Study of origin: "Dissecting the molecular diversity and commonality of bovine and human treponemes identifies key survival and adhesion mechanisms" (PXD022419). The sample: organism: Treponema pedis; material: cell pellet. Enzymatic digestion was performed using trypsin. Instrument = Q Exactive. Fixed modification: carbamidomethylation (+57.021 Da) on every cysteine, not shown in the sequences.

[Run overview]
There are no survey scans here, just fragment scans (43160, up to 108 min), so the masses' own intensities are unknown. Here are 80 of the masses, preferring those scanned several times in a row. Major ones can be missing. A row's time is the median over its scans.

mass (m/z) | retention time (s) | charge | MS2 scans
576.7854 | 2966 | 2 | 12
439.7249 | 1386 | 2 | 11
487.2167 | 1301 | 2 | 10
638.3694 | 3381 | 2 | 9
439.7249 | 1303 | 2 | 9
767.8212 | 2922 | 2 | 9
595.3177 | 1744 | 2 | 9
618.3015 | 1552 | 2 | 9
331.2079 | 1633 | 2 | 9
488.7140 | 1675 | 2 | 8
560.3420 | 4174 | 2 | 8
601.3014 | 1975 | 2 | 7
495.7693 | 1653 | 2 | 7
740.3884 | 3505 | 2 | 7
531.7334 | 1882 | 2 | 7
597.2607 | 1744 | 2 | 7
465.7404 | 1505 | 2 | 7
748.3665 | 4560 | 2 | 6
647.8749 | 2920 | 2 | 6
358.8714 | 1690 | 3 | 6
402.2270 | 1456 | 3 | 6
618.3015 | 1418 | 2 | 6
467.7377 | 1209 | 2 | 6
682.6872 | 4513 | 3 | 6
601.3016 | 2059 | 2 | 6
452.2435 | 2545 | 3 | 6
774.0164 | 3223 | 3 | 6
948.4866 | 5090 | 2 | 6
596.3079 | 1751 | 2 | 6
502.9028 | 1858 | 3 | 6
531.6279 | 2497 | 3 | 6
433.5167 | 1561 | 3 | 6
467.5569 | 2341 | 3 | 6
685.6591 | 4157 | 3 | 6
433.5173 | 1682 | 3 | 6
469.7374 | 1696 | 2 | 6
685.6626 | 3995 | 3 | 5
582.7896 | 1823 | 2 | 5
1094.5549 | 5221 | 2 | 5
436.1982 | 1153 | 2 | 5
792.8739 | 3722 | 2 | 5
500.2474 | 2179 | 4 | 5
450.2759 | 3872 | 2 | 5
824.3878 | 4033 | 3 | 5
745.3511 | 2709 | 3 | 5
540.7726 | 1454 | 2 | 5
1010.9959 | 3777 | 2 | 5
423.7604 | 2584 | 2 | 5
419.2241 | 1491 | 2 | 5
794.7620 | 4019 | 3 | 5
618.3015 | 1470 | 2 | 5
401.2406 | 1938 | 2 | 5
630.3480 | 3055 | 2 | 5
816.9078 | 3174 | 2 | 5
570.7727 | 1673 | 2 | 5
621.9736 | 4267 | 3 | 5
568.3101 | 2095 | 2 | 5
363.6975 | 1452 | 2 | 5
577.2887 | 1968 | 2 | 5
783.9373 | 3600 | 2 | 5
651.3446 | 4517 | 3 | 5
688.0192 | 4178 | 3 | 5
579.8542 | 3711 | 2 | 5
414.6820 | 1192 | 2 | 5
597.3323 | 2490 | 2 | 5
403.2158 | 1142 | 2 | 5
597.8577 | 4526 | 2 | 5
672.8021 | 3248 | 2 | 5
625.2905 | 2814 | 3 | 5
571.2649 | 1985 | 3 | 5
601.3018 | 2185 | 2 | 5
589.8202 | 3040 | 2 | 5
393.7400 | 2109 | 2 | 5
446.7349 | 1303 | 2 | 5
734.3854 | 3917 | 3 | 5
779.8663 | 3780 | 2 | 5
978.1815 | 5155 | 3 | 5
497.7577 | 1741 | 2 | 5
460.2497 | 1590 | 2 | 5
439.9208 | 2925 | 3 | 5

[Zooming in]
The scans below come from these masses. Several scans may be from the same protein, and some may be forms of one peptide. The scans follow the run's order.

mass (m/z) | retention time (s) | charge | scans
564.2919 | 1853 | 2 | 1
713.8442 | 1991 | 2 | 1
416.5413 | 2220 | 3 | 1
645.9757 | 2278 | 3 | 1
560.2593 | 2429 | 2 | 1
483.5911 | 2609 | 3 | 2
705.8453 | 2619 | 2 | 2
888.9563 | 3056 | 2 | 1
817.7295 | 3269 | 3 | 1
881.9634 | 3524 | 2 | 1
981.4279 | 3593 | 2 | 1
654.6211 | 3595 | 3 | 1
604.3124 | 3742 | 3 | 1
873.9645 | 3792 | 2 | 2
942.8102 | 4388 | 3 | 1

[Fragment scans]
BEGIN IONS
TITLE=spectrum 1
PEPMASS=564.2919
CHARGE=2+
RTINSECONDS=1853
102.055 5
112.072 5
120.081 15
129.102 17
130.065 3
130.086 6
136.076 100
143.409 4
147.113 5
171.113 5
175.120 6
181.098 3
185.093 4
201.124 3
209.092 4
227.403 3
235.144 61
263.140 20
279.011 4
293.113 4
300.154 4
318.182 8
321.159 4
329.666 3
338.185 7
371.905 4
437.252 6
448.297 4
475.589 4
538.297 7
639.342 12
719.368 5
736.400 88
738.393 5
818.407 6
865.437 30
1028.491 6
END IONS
Best match: VYEPTTVYR
How sure: 0.99
Other contenders: none in contention
Identified fragments: 102.055 is immonium E; 136.076 is immonium Y; 175.120 is y1; 201.124 is internal TV; 235.144 is a2; 263.140 is b2; 293.113 is internal YE; 300.154 is internal PTT; 321.159 is y2-NH3; 338.185 is y2; 437.252 is y3; 538.297 is y4; 639.342 is y5; 719.368 is y6-NH3; 736.400 is y6; 865.437 is y7; 1028.491 is y8

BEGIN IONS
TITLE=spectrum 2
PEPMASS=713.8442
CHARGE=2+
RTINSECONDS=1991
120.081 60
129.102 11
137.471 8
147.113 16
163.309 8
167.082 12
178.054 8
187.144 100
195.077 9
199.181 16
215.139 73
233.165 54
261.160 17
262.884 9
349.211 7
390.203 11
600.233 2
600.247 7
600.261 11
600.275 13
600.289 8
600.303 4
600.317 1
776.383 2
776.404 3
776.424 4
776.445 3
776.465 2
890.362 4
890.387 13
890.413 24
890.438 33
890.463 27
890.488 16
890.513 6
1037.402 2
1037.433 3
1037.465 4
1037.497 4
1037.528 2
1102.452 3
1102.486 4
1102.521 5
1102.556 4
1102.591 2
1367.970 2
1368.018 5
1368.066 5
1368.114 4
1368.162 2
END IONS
Best match: IFEM(ox)PVESETTK
How sure: 0.90
Other contenders: none in contention
Identified fragments: 120.081 is immonium F; 129.102 is y1-H2O; 147.113 is y1; 233.165 is a2; 261.160 is b2; 349.211 is y3; 390.203 is b3; 890.438 is y8; 1037.497 is y9

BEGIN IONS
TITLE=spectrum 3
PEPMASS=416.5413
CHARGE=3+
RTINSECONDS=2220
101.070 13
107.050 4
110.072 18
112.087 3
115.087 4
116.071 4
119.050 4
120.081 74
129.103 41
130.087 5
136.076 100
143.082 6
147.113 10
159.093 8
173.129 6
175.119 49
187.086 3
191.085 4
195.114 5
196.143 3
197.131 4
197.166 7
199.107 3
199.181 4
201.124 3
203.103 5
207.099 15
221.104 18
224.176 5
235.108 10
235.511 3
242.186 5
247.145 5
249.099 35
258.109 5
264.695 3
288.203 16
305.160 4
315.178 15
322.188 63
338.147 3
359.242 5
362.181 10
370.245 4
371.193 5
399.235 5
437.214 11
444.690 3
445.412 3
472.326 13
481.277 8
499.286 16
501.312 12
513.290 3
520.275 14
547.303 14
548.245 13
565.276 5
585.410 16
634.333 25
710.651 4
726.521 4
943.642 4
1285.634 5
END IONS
Best match: KLYDYQDFR
How sure: 0.99
Other contenders: none in contention
Identified fragments: 101.070 is immonium Q; 112.087 is immonium R-NH3; 120.081 is immonium F; 136.076 is immonium Y; 175.119 is y1; 224.176 is b2-H2O; 242.186 is b2; 305.160 is y2-NH3; 322.188 is y2; 437.214 is y3; 520.275 is b4; 548.245 is y4-NH3; 565.276 is y4
Another precursor seems to contribute: KLQELSMQIR (3+, m/z 415.91): 288.203 is y2; 370.245 is b3; 499.286 is b4; 547.303 is y4; 634.333 is y5

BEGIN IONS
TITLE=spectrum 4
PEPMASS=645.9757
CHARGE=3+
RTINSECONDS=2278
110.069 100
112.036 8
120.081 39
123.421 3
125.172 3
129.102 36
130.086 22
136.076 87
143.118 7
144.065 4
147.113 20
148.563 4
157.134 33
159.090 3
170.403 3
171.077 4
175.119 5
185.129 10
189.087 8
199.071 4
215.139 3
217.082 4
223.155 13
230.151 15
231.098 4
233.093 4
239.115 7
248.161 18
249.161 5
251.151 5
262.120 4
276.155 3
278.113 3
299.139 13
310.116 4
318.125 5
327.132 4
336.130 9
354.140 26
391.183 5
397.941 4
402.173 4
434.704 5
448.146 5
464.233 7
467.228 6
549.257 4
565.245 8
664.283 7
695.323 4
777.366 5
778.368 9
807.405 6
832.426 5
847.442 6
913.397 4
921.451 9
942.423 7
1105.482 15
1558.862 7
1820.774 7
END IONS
Best match: DTHIYTHFNLTESETK
How sure: 0.99
Other contenders: none in contention
Identified fragments: 110.069 is immonium H; 120.081 is immonium F; 129.102 is y1-H2O; 130.086 is y1-NH3; 136.076 is immonium Y; 147.113 is y1; 189.087 is a2; 199.071 is b2-H2O; 215.139 is internal LT; 217.082 is b2; 223.155 is internal HI-CO; 230.151 is y2-H2O; 231.098 is internal TE; 239.115 is internal TH; 248.161 is y2; 251.151 is internal HI; 262.120 is internal FN; 336.130 is b3-H2O; 354.140 is b3; 402.173 is internal YTH; 434.704 is b7++; 464.233 is y4; 467.228 is b4; 807.405 is y7; 921.451 is y8

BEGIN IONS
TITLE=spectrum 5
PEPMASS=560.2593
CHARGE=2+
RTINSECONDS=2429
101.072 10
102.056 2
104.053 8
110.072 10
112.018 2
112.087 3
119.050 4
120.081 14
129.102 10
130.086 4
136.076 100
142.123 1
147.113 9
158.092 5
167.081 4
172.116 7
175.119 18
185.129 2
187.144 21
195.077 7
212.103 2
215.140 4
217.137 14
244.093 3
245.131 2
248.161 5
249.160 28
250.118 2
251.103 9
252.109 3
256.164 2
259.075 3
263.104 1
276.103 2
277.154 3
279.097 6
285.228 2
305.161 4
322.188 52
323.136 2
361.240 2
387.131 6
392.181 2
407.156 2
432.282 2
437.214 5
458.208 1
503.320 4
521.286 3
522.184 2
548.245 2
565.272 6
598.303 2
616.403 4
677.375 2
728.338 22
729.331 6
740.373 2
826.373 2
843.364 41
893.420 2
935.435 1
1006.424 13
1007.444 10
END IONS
Against scan 3, the neutral mass is about 128.10 Da lighter. Shared peaks include that scan's y1, y2, y3 and y4. Moved by the same mass: scan 3's b4 to 392.181 (b3 here).
Best match: LYDYQDFR
How sure: 0.99
Other contenders: none in contention
Identified fragments: 101.072 is immonium Q; 112.087 is immonium R-NH3; 120.081 is immonium F; 136.076 is immonium Y; 158.092 is y1-NH3; 175.119 is y1; 244.093 is internal QD; 249.160 is a2; 251.103 is internal YD-CO; 263.104 is internal DF; 277.154 is b2; 279.097 is internal YD; 305.161 is y2-NH3; 322.188 is y2; 392.181 is b3; 407.156 is internal DYQ; 437.214 is y3; 522.184 is internal DYQD; 548.245 is y4-NH3; 565.272 is y4; 728.338 is y5; 843.364 is y6; 1006.424 is y7

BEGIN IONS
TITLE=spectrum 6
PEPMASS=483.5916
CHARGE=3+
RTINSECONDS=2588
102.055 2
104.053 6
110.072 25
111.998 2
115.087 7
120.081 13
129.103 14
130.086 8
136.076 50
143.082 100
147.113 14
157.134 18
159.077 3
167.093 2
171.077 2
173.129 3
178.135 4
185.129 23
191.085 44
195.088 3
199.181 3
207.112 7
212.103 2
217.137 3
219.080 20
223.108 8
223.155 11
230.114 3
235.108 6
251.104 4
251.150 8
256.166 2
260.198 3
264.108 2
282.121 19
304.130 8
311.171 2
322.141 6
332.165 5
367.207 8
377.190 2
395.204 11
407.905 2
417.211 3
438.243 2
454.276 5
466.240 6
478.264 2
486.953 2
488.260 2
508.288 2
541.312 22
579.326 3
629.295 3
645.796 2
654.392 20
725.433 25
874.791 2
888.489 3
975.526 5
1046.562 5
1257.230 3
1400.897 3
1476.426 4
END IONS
Best match: SMLAASYALSGHIK
How sure: 0.99
Other contenders: none in contention
Identified fragments: 104.053 is immonium M; 110.072 is immonium H; 115.087 is internal AA-CO; 129.103 is y1-H2O; 130.086 is y1-NH3; 136.076 is immonium Y; 143.082 is internal AA; 147.113 is y1; 157.134 is internal LA-CO; 159.077 is internal AS; 167.093 is internal GH-CO; 185.129 is internal LA; 191.085 is a2; 195.088 is internal GH; 207.112 is internal YA-CO; 212.103 is internal AAS-H2O; 219.080 is b2; 223.108 is internal SY-CO; 223.155 is internal HI-CO; 230.114 is internal AAS; 235.108 is internal YA; 251.104 is internal SY; 251.150 is internal HI; 256.166 is internal LAA; 260.198 is y2; 264.108 is internal SGH-H2O; 282.121 is internal SGH; 304.130 is internal ASY-H2O; 322.141 is internal ASY; 332.165 is b3; 395.204 is internal LSGH; 454.276 is y4; 488.260 is y9++; 541.312 is y5; 654.392 is y6; 725.433 is y7; 888.489 is y8; 975.526 is y9; 1046.562 is y10

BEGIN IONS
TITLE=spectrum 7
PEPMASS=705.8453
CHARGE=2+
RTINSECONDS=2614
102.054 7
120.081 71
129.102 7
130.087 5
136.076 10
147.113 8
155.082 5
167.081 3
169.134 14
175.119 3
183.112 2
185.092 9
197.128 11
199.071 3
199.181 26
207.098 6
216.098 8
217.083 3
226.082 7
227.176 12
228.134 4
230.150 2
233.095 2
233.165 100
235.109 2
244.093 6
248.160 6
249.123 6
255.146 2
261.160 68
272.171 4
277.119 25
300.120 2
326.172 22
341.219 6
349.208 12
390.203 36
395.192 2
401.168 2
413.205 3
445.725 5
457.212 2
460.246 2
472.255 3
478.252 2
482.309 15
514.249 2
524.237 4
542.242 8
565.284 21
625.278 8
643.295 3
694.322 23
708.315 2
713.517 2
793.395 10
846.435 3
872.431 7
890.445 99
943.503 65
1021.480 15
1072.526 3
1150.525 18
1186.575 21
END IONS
Relative to scan 2, the neutral mass is about 16.00 Da lighter. The peaks in common include that scan's b2, b3, y1, y3 and y8. Moved by the same mass: that scan's y9 to 1021.480.
Best match: IFEMPVESETTK
How sure: 0.99
Other contenders: none in contention
Identified fragments: 102.054 is immonium E; 120.081 is immonium F; 129.102 is y1-H2O; 130.087 is y1-NH3; 147.113 is y1; 169.134 is internal PV-CO; 197.128 is internal PV; 199.071 is internal ES-H2O; 217.083 is internal ES; 230.150 is y2-H2O; 233.165 is a2; 248.160 is y2; 249.123 is internal FE-CO; 261.160 is b2; 277.119 is internal FE; 326.172 is internal PVE; 349.208 is y3; 390.203 is b3; 413.205 is internal PVES; 445.725 is y8++; 457.212 is internal EMPV; 460.246 is y4-H2O; 478.252 is y4; 542.242 is internal PVESE; 565.284 is y5; 643.295 is internal PVESET; 694.322 is y6; 793.395 is y7; 872.431 is y8-H2O; 890.445 is y8; 1021.480 is y9; 1150.525 is y10

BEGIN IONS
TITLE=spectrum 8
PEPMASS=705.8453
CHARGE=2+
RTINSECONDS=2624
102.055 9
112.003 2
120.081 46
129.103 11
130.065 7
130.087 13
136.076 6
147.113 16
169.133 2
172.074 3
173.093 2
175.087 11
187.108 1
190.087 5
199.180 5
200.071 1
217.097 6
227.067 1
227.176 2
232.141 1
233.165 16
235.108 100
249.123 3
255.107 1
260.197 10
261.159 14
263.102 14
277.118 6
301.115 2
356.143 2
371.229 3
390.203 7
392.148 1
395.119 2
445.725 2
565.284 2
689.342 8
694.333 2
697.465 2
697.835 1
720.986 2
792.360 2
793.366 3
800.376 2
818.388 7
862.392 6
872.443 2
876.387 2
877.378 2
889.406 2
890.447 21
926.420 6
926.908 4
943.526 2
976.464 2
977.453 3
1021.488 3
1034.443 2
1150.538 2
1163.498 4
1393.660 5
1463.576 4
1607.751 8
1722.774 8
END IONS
The same precursor as scan 7 and at about the same time. Recurring here: that scan's b2, b3, y1, y5, y8, y8++, y9 and y10.
Best match: IFEMPVESETTK
How sure: 0.99
Other contenders: none in contention
Identified fragments: 102.055 is immonium E; 120.081 is immonium F; 129.103 is y1-H2O; 130.087 is y1-NH3; 147.113 is y1; 233.165 is a2; 261.159 is b2; 390.203 is b3; 445.725 is y8++; 565.284 is y5; 872.443 is y8-H2O; 890.447 is y8; 1021.488 is y9; 1150.538 is y10

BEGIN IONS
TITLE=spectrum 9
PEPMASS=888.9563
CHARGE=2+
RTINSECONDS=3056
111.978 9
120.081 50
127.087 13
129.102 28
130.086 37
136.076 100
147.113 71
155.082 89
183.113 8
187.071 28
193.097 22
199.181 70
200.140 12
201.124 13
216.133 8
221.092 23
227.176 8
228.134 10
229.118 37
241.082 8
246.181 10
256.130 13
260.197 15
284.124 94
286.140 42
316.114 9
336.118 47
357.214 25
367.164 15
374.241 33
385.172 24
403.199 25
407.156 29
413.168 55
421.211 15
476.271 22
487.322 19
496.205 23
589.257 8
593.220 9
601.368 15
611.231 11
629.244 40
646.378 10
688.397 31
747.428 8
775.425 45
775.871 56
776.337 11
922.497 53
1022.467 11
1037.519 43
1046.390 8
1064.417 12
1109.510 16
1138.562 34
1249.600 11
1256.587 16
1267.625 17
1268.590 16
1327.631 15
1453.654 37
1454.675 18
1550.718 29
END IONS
Best match: LLPGEETDFSSNLNIK
How sure: 0.99
Other contenders: none in contention
Identified fragments: 120.081 is immonium F; 127.087 is internal PG-CO; 129.102 is y1-H2O; 130.086 is y1-NH3; 147.113 is y1; 155.082 is internal PG; 187.071 is internal GE; 199.181 is a2; 200.140 is internal NL-CO; 227.176 is b2; 228.134 is internal NL; 260.197 is y2; 284.124 is internal PGE; 316.114 is internal GEE; 357.214 is y3-NH3; 374.241 is y3; 413.168 is internal PGEE; 487.322 is y4; 601.368 is y5; 629.244 is internal PGEETD; 688.397 is y6; 775.425 is y7; 775.871 is y14++; 922.497 is y8; 1037.519 is y9; 1138.562 is y10; 1249.600 is y11-H2O; 1267.625 is y11; 1453.654 is y13; 1550.718 is y14
Another precursor seems to contribute: IDGYAFSDCTGLTEVK (2+, m/z 888.41): 229.118 is b2; 246.181 is y2; 286.140 is b3; 476.271 is y4; 646.378 is y6; 747.428 is y7; 1109.510 is y10; 1256.587 is y11

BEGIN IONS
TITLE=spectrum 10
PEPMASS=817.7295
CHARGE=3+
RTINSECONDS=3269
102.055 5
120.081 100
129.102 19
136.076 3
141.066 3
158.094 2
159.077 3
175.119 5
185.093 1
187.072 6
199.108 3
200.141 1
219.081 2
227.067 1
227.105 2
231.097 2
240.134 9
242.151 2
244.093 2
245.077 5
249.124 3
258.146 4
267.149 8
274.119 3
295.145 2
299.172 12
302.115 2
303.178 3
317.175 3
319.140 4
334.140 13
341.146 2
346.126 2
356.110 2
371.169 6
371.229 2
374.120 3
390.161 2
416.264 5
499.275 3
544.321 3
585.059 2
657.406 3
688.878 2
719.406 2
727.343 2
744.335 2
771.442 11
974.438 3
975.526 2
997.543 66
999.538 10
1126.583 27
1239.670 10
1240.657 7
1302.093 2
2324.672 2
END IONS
Best match: ADFFTEDEEKIEPENLQLGAR
How sure: 0.99
Other contenders: none in contention
Identified fragments: 102.055 is immonium E; 120.081 is immonium F; 158.094 is y1-NH3; 159.077 is a2; 175.119 is y1; 187.072 is b2; 199.108 is internal EP-CO; 227.067 is internal ED-H2O; 227.105 is internal EP; 231.097 is internal TE; 240.134 is internal EK-H2O; 242.151 is internal LQ; 244.093 is internal EN; 245.077 is internal ED; 249.124 is internal FT; 258.146 is internal EK; 267.149 is internal FF-CO; 295.145 is internal FF; 299.172 is internal QLG; 303.178 is y3; 334.140 is b3; 341.146 is internal PEN; 346.126 is internal TED; 356.110 is internal EDE-H2O; 371.229 is internal EKI; 374.120 is internal EDE; 416.264 is y4; 499.275 is y9++; 544.321 is y5; 657.406 is y6; 771.442 is y7; 997.543 is y9; 1126.583 is y10; 1239.670 is y11

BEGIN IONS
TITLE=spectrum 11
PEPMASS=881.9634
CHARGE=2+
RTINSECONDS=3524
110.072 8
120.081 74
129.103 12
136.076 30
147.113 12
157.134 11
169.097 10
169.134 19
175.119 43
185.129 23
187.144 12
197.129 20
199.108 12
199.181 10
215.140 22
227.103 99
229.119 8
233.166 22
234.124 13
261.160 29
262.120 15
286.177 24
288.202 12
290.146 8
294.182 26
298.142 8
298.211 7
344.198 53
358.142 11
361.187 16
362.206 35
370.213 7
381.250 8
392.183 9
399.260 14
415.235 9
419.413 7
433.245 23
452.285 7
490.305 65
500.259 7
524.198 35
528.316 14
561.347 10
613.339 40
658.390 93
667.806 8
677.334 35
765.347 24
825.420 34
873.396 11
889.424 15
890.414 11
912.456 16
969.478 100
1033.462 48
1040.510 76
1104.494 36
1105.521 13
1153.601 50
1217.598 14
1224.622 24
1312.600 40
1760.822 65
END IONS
Best match: LFTLALAGSPDIGAM(ox)NR
How sure: 0.95
Other contenders: none in contention
Identified fragments: 120.081 is immonium F; 175.119 is y1; 233.166 is a2; 261.160 is b2; 286.177 is internal TLA; 298.211 is internal LAL; 344.198 is b3-H2O; 362.206 is b3; 399.260 is internal TLAL; 433.245 is internal FTLA; 500.259 is y5-CH4SO; 528.316 is b5-H2O; 613.339 is y6-CH4SO; 677.334 is y6; 825.420 is y16++; 889.424 is y8; 912.456 is y9-CH4SO; 969.478 is y10-CH4SO; 1033.462 is y10; 1040.510 is y11-CH4SO; 1104.494 is y11; 1153.601 is y12-CH4SO; 1217.598 is y12

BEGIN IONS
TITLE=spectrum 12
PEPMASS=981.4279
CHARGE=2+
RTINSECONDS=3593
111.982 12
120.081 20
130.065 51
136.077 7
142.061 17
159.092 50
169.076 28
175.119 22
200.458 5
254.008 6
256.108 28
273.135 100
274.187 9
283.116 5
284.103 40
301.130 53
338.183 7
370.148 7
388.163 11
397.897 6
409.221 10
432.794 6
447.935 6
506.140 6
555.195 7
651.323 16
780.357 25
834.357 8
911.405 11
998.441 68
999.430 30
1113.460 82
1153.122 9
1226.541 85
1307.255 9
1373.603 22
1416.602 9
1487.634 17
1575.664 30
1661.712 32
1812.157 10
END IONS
Best match: NWSSNFIDSMENQAYR
How sure: 0.99
Other contenders: none in contention
Identified fragments: 120.081 is immonium F; 136.077 is immonium Y; 159.092 is immonium W; 175.119 is y1; 273.135 is a2; 283.116 is b2-H2O; 284.103 is b2-NH3; 301.130 is b2; 338.183 is y2; 370.148 is b3-H2O; 388.163 is b3; 409.221 is y3; 651.323 is y5; 780.357 is y6; 911.405 is y7; 998.441 is y8; 1113.460 is y9; 1226.541 is y10; 1373.603 is y11; 1487.634 is y12; 1661.712 is y14

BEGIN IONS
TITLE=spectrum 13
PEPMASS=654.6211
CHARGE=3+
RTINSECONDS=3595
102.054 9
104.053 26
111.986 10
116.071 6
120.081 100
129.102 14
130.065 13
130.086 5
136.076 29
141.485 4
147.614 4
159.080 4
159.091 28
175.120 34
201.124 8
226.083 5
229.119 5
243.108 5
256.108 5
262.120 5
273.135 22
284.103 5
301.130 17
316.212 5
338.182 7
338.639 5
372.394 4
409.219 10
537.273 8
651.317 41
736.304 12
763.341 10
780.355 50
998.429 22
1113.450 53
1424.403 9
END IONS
The same neutral mass as scan 12, at another charge and at about the same time. Shared peaks include scan 12's b2, y1, y2, y3, y5, y6, y8 and y9.
Best match: NWSSNFIDSMENQAYR
How sure: 0.99
Other contenders: none in contention
Identified fragments: 102.054 is immonium E; 104.053 is immonium M; 120.081 is immonium F; 136.076 is immonium Y; 159.091 is immonium W; 175.120 is y1; 201.124 is internal ID-CO; 229.119 is internal ID; 243.108 is internal NQ; 262.120 is internal NF; 273.135 is a2; 284.103 is b2-NH3; 301.130 is b2; 338.182 is y2; 409.219 is y3; 537.273 is y4; 651.317 is y5; 736.304 is b6; 763.341 is y6-NH3; 780.355 is y6; 998.429 is y8; 1113.450 is y9

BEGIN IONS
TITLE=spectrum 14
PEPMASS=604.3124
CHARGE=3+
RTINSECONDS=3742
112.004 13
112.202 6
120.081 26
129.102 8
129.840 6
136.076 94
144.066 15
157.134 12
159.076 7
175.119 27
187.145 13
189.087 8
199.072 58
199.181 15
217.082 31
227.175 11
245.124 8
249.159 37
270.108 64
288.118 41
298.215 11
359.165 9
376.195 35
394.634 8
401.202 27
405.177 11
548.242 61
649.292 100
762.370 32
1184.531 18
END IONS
Best match: DTALILSAYTITGDNSR
How sure: 0.99
Other contenders: none in contention
Identified fragments: 136.076 is immonium Y; 159.076 is internal SA; 175.119 is y1; 189.087 is a2; 199.072 is b2-H2O; 199.181 is internal LI-CO; 217.082 is b2; 227.175 is internal LI; 245.124 is y2-NH3; 270.108 is b3-H2O; 288.118 is b3; 359.165 is y3-NH3; 376.195 is y3; 401.202 is b4; 548.242 is y5; 649.292 is y6; 762.370 is y7

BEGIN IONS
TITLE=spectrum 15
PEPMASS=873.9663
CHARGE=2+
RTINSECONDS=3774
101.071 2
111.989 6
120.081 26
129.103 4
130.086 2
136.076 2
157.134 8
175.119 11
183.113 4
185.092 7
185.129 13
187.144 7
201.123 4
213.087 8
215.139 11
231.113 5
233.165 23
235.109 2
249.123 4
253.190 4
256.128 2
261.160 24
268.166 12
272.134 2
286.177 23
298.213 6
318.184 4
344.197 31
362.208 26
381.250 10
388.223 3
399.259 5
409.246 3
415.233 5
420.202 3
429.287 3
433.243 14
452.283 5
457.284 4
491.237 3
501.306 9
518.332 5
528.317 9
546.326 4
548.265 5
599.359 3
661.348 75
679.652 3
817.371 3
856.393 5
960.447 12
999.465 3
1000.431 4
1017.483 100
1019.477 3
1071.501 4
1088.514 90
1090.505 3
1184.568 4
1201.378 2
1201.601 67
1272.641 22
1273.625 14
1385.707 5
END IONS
Relative to scan 11, the neutral mass is about 15.99 Da lighter. The peaks in common include that scan's b2, b3 and y1. Shifted by that mass: that scan's y6 to 661.348, y10 to 1017.483, y11 to 1088.514, y12 to 1201.601.
Best match: LFTLALAGSPDIGAMNR
How sure: 0.99
Other contenders: none in contention
Identified fragments: 120.081 is immonium F; 157.134 is internal LA-CO; 175.119 is y1; 185.092 is internal SP; 185.129 is internal LA; 187.144 is internal TL-CO; 213.087 is internal PD; 215.139 is internal TL; 231.113 is internal FT-H2O; 233.165 is a2; 249.123 is internal FT; 261.160 is b2; 268.166 is internal TLA-H2O; 272.134 is y2-NH3; 286.177 is internal TLA; 298.213 is internal LAL; 344.197 is b3-H2O; 362.208 is b3; 399.259 is internal TLAL; 420.202 is y3; 433.243 is internal FTLA; 457.284 is b4-H2O; 491.237 is y4; 518.332 is a5; 528.317 is b5-H2O; 546.326 is b5; 548.265 is y5; 661.348 is y6; 856.393 is y8-NH3; 960.447 is y9; 999.465 is y10-H2O; 1017.483 is y10; 1071.501 is y11-NH3; 1088.514 is y11; 1184.568 is y12-NH3; 1201.601 is y12; 1272.641 is y13; 1385.707 is y14

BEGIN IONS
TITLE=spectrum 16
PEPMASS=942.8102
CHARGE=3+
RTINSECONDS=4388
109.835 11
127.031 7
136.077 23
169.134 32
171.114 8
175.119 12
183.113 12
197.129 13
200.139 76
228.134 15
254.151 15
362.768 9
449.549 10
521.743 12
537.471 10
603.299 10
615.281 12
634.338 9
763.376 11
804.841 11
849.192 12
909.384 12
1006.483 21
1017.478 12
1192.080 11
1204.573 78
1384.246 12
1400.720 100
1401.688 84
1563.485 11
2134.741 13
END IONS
Best match: NISNADVDNVALSLPVPTGWEMTNLR
How sure: 0.90
Other contenders: none in contention
Identified fragments: 169.134 is internal PV-CO; 171.114 is internal VA; 175.119 is y1; 197.129 is internal PV; 200.139 is a2; 228.134 is b2; 615.281 is b6; 634.338 is y5; 763.376 is y6; 1006.483 is y8; 1204.573 is y10; 1400.720 is y12

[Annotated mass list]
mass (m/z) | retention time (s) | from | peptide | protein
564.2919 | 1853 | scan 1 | VYEPTTVYR | Alpha-2-macroglobulin domain-containing protein (S6A540)
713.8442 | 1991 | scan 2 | IFEM(ox)PVESETTK | Alpha-2-macroglobulin domain-containing protein (S6A540)
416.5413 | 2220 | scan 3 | KLYDYQDFR | Alpha-2-macroglobulin domain-containing protein (S6A540)
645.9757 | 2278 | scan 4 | DTHIYTHFNLTESETK | Alpha-2-macroglobulin domain-containing protein (S6A540)
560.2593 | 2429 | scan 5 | LYDYQDFR | Alpha-2-macroglobulin domain-containing protein (S6A540)
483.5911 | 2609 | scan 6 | SMLAASYALSGHIK | Alpha-2-macroglobulin domain-containing protein (S6A540)
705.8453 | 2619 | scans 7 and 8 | IFEMPVESETTK | Alpha-2-macroglobulin domain-containing protein (S6A540)
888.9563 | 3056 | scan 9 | LLPGEETDFSSNLNIK | Alpha-2-macroglobulin domain-containing protein (S6A540)
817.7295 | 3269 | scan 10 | ADFFTEDEEKIEPENLQLGAR | Alpha-2-macroglobulin domain-containing protein (S6A540)
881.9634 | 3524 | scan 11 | LFTLALAGSPDIGAM(ox)NR | Alpha-2-macroglobulin domain-containing protein (S6A540)
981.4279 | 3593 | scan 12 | NWSSNFIDSMENQAYR | Alpha-2-macroglobulin domain-containing protein (S6A540)
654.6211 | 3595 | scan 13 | NWSSNFIDSMENQAYR | Alpha-2-macroglobulin domain-containing protein (S6A540)
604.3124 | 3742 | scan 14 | DTALILSAYTITGDNSR | Alpha-2-macroglobulin domain-containing protein (S6A540)
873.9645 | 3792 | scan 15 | LFTLALAGSPDIGAMNR | Alpha-2-macroglobulin domain-containing protein (S6A540)
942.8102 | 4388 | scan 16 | NISNADVDNVALSLPVPTGWEMTNLR | Alpha-2-macroglobulin domain-containing protein (S6A540)

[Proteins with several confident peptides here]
- Scans 1, 2, 3, 4, 5, 6, 7, 8, 9, 10, 11, 12, 13, 14, 15 and 16: 12 peptides of Alpha-2-macroglobulin domain-containing protein (TPE_2584, S6A540, Treponema pedis). These scans cover residues 1507-1539, 1553-1566, 1575-1583, 1595-1611, 1674-1685, 1707-1743, 1752-1777 and 1803-1827 of its 1869 residues.